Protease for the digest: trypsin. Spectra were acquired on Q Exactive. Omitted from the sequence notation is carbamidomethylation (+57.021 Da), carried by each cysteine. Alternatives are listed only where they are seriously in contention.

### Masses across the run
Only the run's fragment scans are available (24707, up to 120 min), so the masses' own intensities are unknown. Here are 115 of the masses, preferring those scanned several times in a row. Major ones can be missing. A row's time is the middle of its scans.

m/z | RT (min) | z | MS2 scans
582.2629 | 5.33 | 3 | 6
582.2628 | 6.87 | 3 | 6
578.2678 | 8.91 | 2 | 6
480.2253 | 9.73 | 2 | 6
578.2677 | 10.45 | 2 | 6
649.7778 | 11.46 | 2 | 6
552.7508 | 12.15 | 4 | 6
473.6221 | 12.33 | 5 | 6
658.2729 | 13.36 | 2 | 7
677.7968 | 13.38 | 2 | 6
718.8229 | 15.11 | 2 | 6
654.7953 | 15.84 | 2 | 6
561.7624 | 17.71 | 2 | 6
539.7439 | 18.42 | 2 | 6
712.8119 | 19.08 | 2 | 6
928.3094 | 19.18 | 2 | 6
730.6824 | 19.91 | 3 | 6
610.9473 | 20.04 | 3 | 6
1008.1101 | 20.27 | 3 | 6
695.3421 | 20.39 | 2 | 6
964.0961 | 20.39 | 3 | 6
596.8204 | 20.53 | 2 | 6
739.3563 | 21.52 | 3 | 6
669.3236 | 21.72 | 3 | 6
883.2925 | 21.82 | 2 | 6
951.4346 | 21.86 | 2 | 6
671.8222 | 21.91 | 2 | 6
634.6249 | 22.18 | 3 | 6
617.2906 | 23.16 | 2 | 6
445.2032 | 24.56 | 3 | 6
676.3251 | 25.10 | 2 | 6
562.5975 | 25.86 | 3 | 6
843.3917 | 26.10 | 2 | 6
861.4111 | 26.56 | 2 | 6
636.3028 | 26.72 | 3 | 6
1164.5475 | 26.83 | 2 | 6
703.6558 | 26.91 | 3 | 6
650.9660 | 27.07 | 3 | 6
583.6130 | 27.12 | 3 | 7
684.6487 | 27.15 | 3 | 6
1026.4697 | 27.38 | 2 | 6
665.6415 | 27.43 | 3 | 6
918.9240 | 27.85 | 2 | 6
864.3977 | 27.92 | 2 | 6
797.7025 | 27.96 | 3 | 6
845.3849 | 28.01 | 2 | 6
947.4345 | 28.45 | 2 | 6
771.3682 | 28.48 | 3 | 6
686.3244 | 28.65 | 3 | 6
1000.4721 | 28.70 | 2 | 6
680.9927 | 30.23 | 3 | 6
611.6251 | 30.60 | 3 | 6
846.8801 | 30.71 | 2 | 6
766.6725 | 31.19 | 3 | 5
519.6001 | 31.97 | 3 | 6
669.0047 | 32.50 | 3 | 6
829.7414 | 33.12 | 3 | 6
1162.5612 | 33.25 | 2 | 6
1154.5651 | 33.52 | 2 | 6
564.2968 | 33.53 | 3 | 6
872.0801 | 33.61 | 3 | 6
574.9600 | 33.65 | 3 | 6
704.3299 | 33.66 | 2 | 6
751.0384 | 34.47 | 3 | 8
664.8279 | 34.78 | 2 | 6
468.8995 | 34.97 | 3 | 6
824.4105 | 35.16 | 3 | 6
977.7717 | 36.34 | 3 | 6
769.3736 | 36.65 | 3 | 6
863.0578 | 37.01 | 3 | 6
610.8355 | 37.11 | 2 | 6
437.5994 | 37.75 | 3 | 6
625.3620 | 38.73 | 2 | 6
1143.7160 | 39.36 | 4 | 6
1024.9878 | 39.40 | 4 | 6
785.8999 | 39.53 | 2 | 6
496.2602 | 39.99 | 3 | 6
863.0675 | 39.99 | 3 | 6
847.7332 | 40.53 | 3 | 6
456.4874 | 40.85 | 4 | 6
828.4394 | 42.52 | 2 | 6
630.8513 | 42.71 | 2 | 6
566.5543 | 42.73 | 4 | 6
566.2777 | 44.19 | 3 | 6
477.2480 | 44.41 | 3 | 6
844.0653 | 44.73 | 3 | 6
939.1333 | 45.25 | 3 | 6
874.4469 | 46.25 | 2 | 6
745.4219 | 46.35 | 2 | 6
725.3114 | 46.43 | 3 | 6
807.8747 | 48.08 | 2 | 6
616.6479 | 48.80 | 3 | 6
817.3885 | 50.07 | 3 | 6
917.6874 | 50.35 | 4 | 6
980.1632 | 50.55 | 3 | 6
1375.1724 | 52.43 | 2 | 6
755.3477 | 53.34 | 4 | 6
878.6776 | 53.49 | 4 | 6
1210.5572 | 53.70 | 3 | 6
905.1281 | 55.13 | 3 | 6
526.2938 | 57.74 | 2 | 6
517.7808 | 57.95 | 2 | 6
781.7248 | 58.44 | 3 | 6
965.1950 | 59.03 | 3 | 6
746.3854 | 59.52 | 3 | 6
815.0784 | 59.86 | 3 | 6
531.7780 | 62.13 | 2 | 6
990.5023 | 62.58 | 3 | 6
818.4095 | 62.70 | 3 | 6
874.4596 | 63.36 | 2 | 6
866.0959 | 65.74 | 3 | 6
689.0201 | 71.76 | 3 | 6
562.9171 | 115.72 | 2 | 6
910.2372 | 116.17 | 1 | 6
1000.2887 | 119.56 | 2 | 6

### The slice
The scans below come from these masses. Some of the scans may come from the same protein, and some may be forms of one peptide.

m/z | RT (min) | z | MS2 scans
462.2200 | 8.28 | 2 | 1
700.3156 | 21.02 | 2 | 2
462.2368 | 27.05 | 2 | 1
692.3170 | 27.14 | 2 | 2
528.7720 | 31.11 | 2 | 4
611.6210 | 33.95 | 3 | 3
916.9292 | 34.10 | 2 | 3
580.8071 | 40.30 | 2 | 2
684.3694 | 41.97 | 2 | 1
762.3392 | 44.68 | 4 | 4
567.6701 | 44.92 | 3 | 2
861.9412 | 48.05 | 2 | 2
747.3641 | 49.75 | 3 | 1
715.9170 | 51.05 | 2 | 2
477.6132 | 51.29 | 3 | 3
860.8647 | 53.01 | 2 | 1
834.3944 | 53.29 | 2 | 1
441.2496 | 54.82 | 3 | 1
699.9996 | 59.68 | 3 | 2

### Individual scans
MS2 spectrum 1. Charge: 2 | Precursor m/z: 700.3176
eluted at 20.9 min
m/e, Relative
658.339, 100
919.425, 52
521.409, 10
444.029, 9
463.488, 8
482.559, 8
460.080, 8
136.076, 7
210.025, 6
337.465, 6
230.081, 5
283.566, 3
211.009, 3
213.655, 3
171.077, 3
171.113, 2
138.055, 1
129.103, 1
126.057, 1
Annotated peaks: {"658.339": "y6", "919.425": "y8 +TC", "171.113": "b2 +VA", "129.103": "y1-H2O", "136.076": "Y immonium"}
Hits:
1) VAYM(ox)TCPPESTK | probable, 90%

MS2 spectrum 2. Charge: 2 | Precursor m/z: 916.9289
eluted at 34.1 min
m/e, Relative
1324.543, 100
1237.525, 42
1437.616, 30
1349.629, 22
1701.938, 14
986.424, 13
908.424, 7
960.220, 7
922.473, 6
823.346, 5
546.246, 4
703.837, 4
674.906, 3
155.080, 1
Annotated peaks: {"546.246": "y5", "823.346": "y7 +NY", "986.424": "y8 +Y", "1237.525": "y10 +HN", "1324.543": "y11 +S", "1437.616": "y12 +I", "155.080": "b2 +GP", "908.424": "precursor-NH3²⁺"}
Hits:
1) GPIQISHNYNYGPCGR | probable, 90%

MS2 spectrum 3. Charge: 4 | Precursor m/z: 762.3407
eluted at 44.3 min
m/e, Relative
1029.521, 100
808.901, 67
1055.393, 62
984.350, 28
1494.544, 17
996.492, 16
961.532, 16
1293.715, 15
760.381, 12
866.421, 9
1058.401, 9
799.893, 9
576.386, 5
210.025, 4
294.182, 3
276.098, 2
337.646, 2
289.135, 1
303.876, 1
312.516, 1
Annotated peaks: {"294.182": "y2 +FK", "1029.521": "y9", "760.381": "y13²⁺", "808.901": "y14²⁺ +P", "996.492": "y17²⁺ +FNN", "984.350": "b8", "1055.393": "b9 +A", "799.893": "y14-H2O²⁺", "289.135": "internal CK"}
Hits:
1) KDEYCCAGAFNNPTTCKPSSYSTLFK | uncertain, 60%

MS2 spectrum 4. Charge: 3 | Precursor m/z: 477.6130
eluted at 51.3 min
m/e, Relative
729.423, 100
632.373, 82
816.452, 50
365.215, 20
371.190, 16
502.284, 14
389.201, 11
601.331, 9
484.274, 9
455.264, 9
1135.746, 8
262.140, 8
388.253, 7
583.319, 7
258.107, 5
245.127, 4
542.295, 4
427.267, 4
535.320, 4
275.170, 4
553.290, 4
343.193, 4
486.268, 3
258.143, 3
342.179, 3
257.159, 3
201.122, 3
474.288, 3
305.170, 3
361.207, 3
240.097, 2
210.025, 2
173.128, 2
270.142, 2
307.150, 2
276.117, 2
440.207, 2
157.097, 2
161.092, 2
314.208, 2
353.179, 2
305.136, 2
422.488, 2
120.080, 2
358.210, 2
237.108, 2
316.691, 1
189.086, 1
Annotated peaks: {"275.170": "y2 +QK", "388.253": "y3 +I", "535.320": "y4 +F", "632.373": "y5 +P", "316.691": "y5²⁺", "729.423": "y6 +P", "365.215": "y6²⁺", "816.452": "y7 +S", "189.086": "b2 +TS", "276.117": "b3 +S", "389.201": "b4 +L", "502.284": "b5 +I", "257.159": "y2-H2O", "258.143": "y2-NH3", "258.107": "b3-H2O", "371.190": "b4-H2O", "484.274": "b5-H2O", "161.092": "a2", "361.207": "a4", "474.288": "a5", "173.128": "internal SL-CO", "201.122": "internal SL", "245.127": "internal PF", "314.208": "internal SLI", "342.179": "internal PPF", "358.210": "internal PFI", "455.264": "internal PPFI", "486.268": "internal PFIQ", "583.319": "internal PPFIQ", "120.080": "F immonium"}
Hits:
1) TSSLIISPPFIQK | secure, 99%

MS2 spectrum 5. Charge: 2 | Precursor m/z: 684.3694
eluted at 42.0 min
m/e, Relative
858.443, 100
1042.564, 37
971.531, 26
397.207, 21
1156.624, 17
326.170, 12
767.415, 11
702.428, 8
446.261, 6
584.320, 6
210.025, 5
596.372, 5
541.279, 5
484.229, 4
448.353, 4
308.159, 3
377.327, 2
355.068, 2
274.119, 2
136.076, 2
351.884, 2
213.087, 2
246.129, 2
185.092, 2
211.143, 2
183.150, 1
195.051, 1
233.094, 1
Annotated peaks: {"446.261": "y4", "858.443": "y8", "971.531": "y9 +I", "1042.564": "y10 +A", "213.087": "b2 +DP", "326.170": "b3 +I", "397.207": "b4 +A", "308.159": "b3-H2O", "185.092": "a2", "183.150": "internal PI-CO", "211.143": "internal PI"}
Hits:
1) DPIAIGAFHAVEK | probable, 90%

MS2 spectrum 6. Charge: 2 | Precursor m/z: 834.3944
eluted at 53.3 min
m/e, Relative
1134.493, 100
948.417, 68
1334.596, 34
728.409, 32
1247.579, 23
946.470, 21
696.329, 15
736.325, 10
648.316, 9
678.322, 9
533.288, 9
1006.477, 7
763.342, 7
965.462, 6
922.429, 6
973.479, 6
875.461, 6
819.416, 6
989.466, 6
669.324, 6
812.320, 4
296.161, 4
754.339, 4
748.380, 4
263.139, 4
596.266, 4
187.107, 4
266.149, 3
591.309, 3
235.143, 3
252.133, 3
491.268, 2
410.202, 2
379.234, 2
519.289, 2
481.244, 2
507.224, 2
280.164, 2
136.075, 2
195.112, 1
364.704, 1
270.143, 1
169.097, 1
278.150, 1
Annotated peaks: {"533.288": "y4", "648.316": "y5 +D", "763.342": "y6 +D", "948.417": "y8 +NA", "1134.493": "y9 +W", "1247.579": "y10 +L", "1334.596": "y11 +S", "263.139": "b2 +VY", "235.143": "a2", "136.075": "Y immonium"}
Hits:
1) VYASLWNADDWATR | secure, 99%

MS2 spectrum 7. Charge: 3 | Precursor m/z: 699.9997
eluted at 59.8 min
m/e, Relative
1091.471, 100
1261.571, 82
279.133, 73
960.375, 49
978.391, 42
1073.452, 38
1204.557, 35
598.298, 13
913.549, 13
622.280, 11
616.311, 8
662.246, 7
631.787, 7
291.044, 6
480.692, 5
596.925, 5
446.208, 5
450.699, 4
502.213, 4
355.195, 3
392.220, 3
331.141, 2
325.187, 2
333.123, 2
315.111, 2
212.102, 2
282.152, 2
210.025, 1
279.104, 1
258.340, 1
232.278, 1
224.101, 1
Annotated peaks: {"279.133": "y2 +PY", "392.220": "y3 +L", "502.213": "b4", "662.246": "b5 +C", "978.391": "b8 +TQS", "1091.471": "b9 +L", "1204.557": "b10 +I", "1261.571": "b11 +G", "960.375": "b8-H2O", "480.692": "b8-H2O²⁺", "1073.452": "b9-H2O", "622.280": "b11-H2O²⁺", "315.111": "internal ATC-H2O", "333.123": "internal ATC", "446.208": "internal LATC"}
Hits:
1) DKEECTQSLIGLATCLPY | probable, 90%

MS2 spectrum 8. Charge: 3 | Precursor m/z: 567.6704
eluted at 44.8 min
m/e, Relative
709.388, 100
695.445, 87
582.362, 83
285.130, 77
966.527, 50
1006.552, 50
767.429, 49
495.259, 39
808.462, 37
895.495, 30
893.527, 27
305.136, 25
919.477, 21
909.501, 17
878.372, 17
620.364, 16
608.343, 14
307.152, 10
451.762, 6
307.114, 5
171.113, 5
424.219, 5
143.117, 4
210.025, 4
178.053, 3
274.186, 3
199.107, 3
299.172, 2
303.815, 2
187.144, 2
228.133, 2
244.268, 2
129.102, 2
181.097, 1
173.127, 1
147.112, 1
Annotated peaks: {"147.112": "y1 +K", "424.219": "y3 +NY", "495.259": "y4 +A", "608.343": "y5 +I", "709.388": "y6 +T", "808.462": "y7 +V", "909.501": "y8 +T", "1006.552": "y9 +P", "582.362": "b6", "695.445": "b7 +L", "129.102": "y1-H2O", "143.117": "internal VA-CO", "171.113": "internal VA", "181.097": "internal PT-H2O", "199.107": "internal PT", "299.172": "internal IAN"}
Hits:
1) KPVASVLPTVTIANYK | secure, 99%

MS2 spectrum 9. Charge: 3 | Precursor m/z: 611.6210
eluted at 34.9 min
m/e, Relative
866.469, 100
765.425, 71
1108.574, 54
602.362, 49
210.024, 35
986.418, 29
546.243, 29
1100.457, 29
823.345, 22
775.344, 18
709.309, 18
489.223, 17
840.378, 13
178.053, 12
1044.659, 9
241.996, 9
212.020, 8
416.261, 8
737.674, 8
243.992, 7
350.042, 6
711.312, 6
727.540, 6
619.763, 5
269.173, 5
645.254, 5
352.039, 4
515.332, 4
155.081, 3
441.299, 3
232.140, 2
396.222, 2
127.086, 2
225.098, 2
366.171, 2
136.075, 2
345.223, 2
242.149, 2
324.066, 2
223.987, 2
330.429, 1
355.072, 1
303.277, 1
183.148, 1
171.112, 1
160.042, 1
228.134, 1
Same neutral mass as scan 2, in a different charge state. Recurring here: that scan's b2, y5, y7 and y8.
Annotated peaks: {"232.140": "y2 +GR", "489.223": "y4 +PC", "546.243": "y5 +G", "709.309": "y6 +Y", "823.345": "y7 +N", "986.418": "y8 +Y", "1100.457": "y9 +N", "155.081": "b2 +GP", "396.222": "b4 +IQ", "127.086": "a2", "136.075": "Y immonium"}
Hits:
1) GPIQISHNYNYGPCGR | secure, 99%
Another precursor seems to contribute: LGGQTYSVALGR (2+), giving b2 171.112, b3 228.134, y3 345.223, y4 416.261, y5 515.332, y6 602.362, y7 765.425, y8 866.469, y11 1108.574

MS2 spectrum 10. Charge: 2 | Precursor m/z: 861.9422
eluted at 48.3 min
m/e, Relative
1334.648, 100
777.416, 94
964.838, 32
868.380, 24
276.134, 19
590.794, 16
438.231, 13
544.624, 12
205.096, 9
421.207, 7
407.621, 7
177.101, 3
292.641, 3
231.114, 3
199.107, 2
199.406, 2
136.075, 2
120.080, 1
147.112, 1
Annotated peaks: {"147.112": "y1 +K", "438.231": "y3 +QY", "777.416": "y6 +PEI", "1334.648": "y12", "205.096": "b2 +GF", "276.134": "b3 +A", "421.207": "y3-NH3", "177.101": "a2", "120.080": "F immonium", "136.075": "Y immonium"}
Hits:
1) GFAIGNGLTDPEIQYK | probable, 90%

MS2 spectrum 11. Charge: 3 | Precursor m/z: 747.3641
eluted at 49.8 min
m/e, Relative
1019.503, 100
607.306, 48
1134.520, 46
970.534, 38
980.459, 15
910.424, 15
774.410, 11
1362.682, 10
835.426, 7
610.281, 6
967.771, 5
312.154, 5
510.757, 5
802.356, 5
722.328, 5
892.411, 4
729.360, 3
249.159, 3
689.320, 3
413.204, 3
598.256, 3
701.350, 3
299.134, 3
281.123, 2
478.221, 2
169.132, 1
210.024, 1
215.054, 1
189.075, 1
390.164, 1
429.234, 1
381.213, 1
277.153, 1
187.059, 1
Annotated peaks: {"381.213": "y3 +YAK", "607.306": "y5 +PE", "722.328": "y6 +D", "835.426": "y7 +L", "1019.503": "y9 +PS", "1134.520": "y10 +D", "277.153": "b2 +LY", "910.424": "b8", "892.411": "b8-H2O", "249.159": "a2", "281.123": "internal PSN-H2O", "299.134": "internal PSN", "312.154": "internal PVD", "390.164": "internal PEY", "413.204": "internal DPSL", "610.281": "internal PSNPVD"}
Hits:
1) LYSFTPSNPVDPSLDPEYAK | probable, 90%

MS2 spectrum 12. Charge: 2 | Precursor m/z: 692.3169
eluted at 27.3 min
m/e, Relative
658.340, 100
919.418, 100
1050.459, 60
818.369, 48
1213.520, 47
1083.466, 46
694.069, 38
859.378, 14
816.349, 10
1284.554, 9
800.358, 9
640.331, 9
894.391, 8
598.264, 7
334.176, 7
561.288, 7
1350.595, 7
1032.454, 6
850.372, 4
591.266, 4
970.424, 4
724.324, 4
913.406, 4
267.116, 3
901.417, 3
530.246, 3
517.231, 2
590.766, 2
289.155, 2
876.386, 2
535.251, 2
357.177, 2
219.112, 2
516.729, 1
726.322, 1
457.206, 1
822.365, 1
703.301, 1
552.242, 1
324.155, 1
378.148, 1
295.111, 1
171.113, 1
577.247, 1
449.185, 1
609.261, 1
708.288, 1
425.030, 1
Relative to scan 1, the neutral mass is about 16.00 Da lighter. The peaks in common include scan 1's b2, y6 and y8.
Annotated peaks: {"561.288": "y5", "658.340": "y6 +P", "818.369": "y7 +C", "919.418": "y8 +T", "1050.459": "y9 +M", "1213.520": "y10 +Y", "1284.554": "y11 +A", "171.113": "b2 +VA", "334.176": "b3 +Y", "640.331": "y6-H2O", "800.358": "y7-H2O", "1032.454": "y9-H2O", "516.729": "y9-H2O²⁺", "598.264": "y10-H2O²⁺", "708.288": "b6-H2O", "267.116": "internal YM-CO", "295.111": "internal YM", "324.155": "internal PPE"}
Hits:
1) VAYMTCPPESTK | secure, 99%

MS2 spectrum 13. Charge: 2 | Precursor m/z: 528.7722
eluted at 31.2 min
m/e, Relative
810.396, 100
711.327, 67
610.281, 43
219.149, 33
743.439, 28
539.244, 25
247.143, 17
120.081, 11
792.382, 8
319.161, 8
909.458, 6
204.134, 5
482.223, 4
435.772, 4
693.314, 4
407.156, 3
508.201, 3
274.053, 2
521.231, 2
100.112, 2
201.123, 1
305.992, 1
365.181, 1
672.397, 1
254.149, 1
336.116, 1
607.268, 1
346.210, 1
Annotated peaks: {"204.134": "y2 +GK", "319.161": "y3 +D", "482.223": "y4 +Y", "539.244": "y5 +G", "610.281": "y6 +A", "711.327": "y7 +T", "810.396": "y8 +V", "909.458": "y9 +V", "247.143": "b2 +FV", "346.210": "b3 +V", "521.231": "y5-H2O", "693.314": "y7-H2O", "792.382": "y8-H2O", "219.149": "a2", "201.123": "internal VT", "336.116": "internal GYD", "407.156": "internal AGYD", "120.081": "F immonium"}
Hits:
1) FVVTAGYDGK | secure, 99%

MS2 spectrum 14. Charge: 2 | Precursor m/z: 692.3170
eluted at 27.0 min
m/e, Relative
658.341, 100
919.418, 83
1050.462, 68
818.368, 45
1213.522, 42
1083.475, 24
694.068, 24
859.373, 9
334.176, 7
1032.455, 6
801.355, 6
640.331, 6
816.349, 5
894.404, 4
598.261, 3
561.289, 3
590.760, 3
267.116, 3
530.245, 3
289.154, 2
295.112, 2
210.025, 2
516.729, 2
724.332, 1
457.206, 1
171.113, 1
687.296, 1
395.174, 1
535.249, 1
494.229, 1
Same precursor as scan 12 and at about the same time. Recurring here: scan 12's b2, b3, y5, y6, y7, y8, y9 and y10.
Annotated peaks: {"561.289": "y5", "658.341": "y6 +P", "818.368": "y7 +C", "919.418": "y8 +T", "1050.462": "y9 +M", "1213.522": "y10 +Y", "171.113": "b2 +VA", "334.176": "b3 +Y", "640.331": "y6-H2O", "1032.455": "y9-H2O", "516.729": "y9-H2O²⁺", "598.261": "y10-H2O²⁺", "267.116": "internal YM-CO", "295.112": "internal YM"}
Hits:
1) VAYMTCPPESTK | secure, 99%

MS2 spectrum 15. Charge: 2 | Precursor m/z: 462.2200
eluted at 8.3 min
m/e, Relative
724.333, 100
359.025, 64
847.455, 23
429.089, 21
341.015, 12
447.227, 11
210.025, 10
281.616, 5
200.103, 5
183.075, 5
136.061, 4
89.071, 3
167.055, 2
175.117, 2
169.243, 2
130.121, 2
Annotated peaks: {"175.117": "y1 +R", "447.227": "y4 +ANS", "724.333": "y6 +NY", "200.103": "b2 +AQ", "183.075": "b2-NH3"}
Hits:
1) AQNYANSR | uncertain, 60%

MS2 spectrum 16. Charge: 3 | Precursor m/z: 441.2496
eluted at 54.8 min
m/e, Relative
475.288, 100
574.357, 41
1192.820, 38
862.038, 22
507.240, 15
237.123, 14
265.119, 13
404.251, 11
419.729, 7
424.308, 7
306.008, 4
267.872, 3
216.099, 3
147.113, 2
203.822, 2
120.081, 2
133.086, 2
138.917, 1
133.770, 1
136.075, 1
Annotated peaks: {"147.113": "y1 +K", "404.251": "y4 +GSL", "475.288": "y5 +A", "574.357": "y6 +V", "265.119": "b2 +TY", "507.240": "b4 +IE", "237.123": "a2", "216.099": "internal AGS", "136.075": "Y immonium"}
Hits:
1) TYIEQLVAGSLK | secure, 99%

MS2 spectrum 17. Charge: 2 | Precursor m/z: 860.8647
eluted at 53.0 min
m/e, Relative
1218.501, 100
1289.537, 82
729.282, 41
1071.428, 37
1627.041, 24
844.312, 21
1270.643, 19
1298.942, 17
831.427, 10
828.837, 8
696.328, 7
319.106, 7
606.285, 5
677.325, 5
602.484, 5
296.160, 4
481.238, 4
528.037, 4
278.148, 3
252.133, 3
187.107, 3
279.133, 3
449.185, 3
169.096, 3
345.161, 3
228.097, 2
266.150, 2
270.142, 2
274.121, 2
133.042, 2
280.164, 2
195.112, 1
Annotated peaks: {"729.282": "y5", "844.312": "y6 +D", "1071.428": "y8 +NL", "1218.501": "y9 +F", "1289.537": "y10 +A", "319.106": "b3 +SAC", "274.121": "internal CL", "345.161": "internal ACL", "133.042": "C(cam) immonium"}
Hits:
1) SACLAFNLDSFCCR | probable, 90%

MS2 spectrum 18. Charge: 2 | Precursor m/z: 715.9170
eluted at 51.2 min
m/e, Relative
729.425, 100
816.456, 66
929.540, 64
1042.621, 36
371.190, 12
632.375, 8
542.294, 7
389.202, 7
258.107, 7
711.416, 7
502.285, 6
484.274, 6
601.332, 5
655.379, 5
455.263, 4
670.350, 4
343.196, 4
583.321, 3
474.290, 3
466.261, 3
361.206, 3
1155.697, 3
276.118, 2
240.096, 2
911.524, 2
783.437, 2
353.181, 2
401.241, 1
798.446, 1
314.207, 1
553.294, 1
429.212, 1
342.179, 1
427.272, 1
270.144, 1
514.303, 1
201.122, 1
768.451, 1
The same neutral mass as scan 4, in a different charge state and at about the same time. The peaks in common include scan 4's b3, b4, b5, y5, y6 and y7.
Annotated peaks: {"632.375": "y5", "729.425": "y6 +P", "816.456": "y7 +S", "929.540": "y8 +I", "1042.621": "y9 +I", "1155.697": "y10 +L", "276.118": "b3 +TSS", "389.202": "b4 +L", "502.285": "b5 +I", "798.446": "y7-H2O", "911.524": "y8-H2O", "258.107": "b3-H2O", "371.190": "b4-H2O", "484.274": "b5-H2O", "361.206": "a4", "474.290": "a5", "201.122": "internal SL", "314.207": "internal SLI", "342.179": "internal PPF", "429.212": "internal SPPF", "455.263": "internal PPFI", "583.321": "internal PPFIQ"}
Hits:
1) TSSLIISPPFIQK | secure, 99%

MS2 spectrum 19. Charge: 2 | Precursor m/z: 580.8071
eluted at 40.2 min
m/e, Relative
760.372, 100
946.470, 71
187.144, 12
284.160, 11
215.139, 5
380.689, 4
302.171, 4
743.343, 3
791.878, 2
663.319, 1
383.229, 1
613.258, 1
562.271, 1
Annotated peaks: {"562.271": "y5", "663.319": "y6 +T", "760.372": "y7 +P", "380.689": "y7²⁺", "946.470": "y9 +SV", "215.139": "b2 +TI", "302.171": "b3 +S", "743.343": "y7-NH3", "284.160": "b3-H2O", "383.229": "b4-H2O", "187.144": "a2"}
Hits:
1) TISVPTSWGGR | secure, 99%

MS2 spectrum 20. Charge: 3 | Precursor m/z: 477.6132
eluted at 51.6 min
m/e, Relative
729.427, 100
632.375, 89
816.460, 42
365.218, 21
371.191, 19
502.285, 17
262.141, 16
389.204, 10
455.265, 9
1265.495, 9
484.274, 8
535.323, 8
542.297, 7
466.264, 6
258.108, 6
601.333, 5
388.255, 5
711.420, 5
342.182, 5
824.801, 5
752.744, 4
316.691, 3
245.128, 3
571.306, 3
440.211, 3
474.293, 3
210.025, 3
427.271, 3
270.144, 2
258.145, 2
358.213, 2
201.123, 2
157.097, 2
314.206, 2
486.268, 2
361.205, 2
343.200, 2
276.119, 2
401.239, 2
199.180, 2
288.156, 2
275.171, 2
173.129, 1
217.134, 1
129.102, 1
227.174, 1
Same precursor as scan 4 and at about the same time. Recurring here: scan 4's y2, y3, y4, y5, y5²⁺, y6, y6²⁺ and y7.
Annotated peaks: {"275.171": "y2 +QK", "388.255": "y3 +I", "535.323": "y4 +F", "632.375": "y5 +P", "316.691": "y5²⁺", "729.427": "y6 +P", "365.218": "y6²⁺", "816.460": "y7 +S", "276.119": "b3 +TSS", "389.204": "b4 +L", "502.285": "b5 +I", "129.102": "y1-H2O", "258.145": "y2-NH3", "258.108": "b3-H2O", "371.191": "b4-H2O", "484.274": "b5-H2O", "361.205": "a4", "474.293": "a5", "173.129": "internal SL-CO", "199.180": "internal LI-CO", "201.123": "internal SL", "217.134": "internal PF-CO", "227.174": "internal LI", "245.128": "internal PF", "270.144": "internal SSL-H2O", "288.156": "internal SSL", "314.206": "internal SLI", "342.182": "internal PPF", "358.213": "internal PFI", "401.239": "internal SSLI", "455.265": "internal PPFI", "486.268": "internal PFIQ"}
Hits:
1) TSSLIISPPFIQK | secure, 99%

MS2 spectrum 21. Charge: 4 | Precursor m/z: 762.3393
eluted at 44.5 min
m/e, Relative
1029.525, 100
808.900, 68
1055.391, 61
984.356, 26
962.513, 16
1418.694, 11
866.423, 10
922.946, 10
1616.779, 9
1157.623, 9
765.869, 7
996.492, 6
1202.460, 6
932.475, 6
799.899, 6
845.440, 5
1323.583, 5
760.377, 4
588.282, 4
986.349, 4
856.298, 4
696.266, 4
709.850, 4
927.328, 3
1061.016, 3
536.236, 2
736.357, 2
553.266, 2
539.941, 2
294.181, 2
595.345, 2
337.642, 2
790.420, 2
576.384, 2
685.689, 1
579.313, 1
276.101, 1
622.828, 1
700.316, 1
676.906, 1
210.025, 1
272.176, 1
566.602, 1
Annotated peaks: {"294.181": "y2 +FK", "595.345": "y5 +STL", "845.440": "y7 +SY", "932.475": "y8 +S", "1029.525": "y9 +P", "1157.623": "y10 +K", "579.313": "y10²⁺", "1418.694": "y12 +TC", "709.850": "y12²⁺", "760.377": "y13²⁺ +T", "808.900": "y14²⁺ +P", "922.946": "y16²⁺ +NN", "536.236": "b4", "696.266": "b5 +C", "856.298": "b6 +C", "927.328": "b7 +A", "984.356": "b8 +G", "1055.391": "b9 +A", "1202.460": "b10 +F", "799.899": "y14-H2O²⁺", "588.282": "internal PTTCK"}
Hits:
1) KDEYCCAGAFNNPTTCKPSSYSTLFK | secure, 99%

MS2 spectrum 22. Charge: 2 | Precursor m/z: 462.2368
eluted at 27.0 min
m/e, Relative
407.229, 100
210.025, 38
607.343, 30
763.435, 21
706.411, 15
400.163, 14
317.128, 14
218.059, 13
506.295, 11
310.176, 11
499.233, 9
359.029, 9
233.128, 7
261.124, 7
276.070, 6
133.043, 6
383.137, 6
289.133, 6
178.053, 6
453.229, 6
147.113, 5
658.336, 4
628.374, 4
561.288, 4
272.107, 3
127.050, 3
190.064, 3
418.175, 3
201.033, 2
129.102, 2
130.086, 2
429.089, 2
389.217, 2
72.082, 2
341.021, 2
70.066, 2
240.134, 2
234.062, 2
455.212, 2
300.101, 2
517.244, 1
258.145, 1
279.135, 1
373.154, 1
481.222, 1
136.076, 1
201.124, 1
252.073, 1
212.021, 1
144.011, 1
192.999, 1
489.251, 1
Annotated peaks: {"147.113": "y1 +K", "310.176": "y2 +Y", "407.229": "y3 +P", "506.295": "y4 +V", "607.343": "y5 +T", "706.411": "y6 +V", "763.435": "y7 +G", "218.059": "b2 +CG", "317.128": "b3 +V", "418.175": "b4 +T", "517.244": "b5 +V", "129.102": "y1-H2O", "130.086": "y1-NH3", "389.217": "y3-H2O", "400.163": "b4-H2O", "499.233": "b5-H2O", "133.043": "a1", "190.064": "a2", "289.133": "a3", "489.251": "a5", "453.229": "precursor-H2O²⁺", "201.124": "internal VT", "233.128": "internal PY-CO", "240.134": "internal GVT-H2O", "258.145": "internal GVT", "261.124": "internal PY", "70.066": "P immonium", "72.082": "V immonium", "136.076": "Y immonium"}
Hits:
1) CGVTVPYK | secure, 99%

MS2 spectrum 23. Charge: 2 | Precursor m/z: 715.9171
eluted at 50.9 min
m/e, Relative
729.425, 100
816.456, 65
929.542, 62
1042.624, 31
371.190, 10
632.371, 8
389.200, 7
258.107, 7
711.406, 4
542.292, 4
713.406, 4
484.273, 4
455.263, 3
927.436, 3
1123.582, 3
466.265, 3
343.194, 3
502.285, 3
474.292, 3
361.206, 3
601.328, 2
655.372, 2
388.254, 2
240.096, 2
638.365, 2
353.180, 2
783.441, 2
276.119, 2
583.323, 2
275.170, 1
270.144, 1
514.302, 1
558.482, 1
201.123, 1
The same precursor as scan 18 and at about the same time. The peaks in common include that scan's b3, b4, b5, y5, y6, y7, y8 and y9.
Annotated peaks: {"275.170": "y2 +QK", "388.254": "y3 +I", "632.371": "y5 +PF", "729.425": "y6 +P", "816.456": "y7 +S", "929.542": "y8 +I", "1042.624": "y9 +I", "276.119": "b3 +TSS", "389.200": "b4 +L", "502.285": "b5 +I", "258.107": "b3-H2O", "371.190": "b4-H2O", "484.273": "b5-H2O", "361.206": "a4", "474.292": "a5", "201.123": "internal SL", "455.263": "internal PPFI", "583.323": "internal PPFIQ"}
Hits:
1) TSSLIISPPFIQK | secure, 99%

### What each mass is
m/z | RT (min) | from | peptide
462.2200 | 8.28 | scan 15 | AQNYANSR (uncertain)
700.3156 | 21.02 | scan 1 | VAYM(ox)TCPPESTK
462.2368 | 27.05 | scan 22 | CGVTVPYK
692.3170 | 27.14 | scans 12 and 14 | VAYMTCPPESTK
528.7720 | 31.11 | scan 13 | FVVTAGYDGK
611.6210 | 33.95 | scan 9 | GPIQISHNYNYGPCGR
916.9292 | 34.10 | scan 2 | GPIQISHNYNYGPCGR
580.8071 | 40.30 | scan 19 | TISVPTSWGGR
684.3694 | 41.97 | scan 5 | DPIAIGAFHAVEK
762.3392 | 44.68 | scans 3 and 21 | KDEYCCAGAFNNPTTCKPSSYSTLFK
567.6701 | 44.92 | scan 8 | KPVASVLPTVTIANYK
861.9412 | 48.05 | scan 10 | GFAIGNGLTDPEIQYK
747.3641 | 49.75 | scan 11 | LYSFTPSNPVDPSLDPEYAK
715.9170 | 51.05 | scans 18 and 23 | TSSLIISPPFIQK
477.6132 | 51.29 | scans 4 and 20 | TSSLIISPPFIQK
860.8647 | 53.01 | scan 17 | SACLAFNLDSFCCR
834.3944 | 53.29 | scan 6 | VYASLWNADDWATR
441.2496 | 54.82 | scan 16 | TYIEQLVAGSLK
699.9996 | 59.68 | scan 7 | DKEECTQSLIGLATCLPY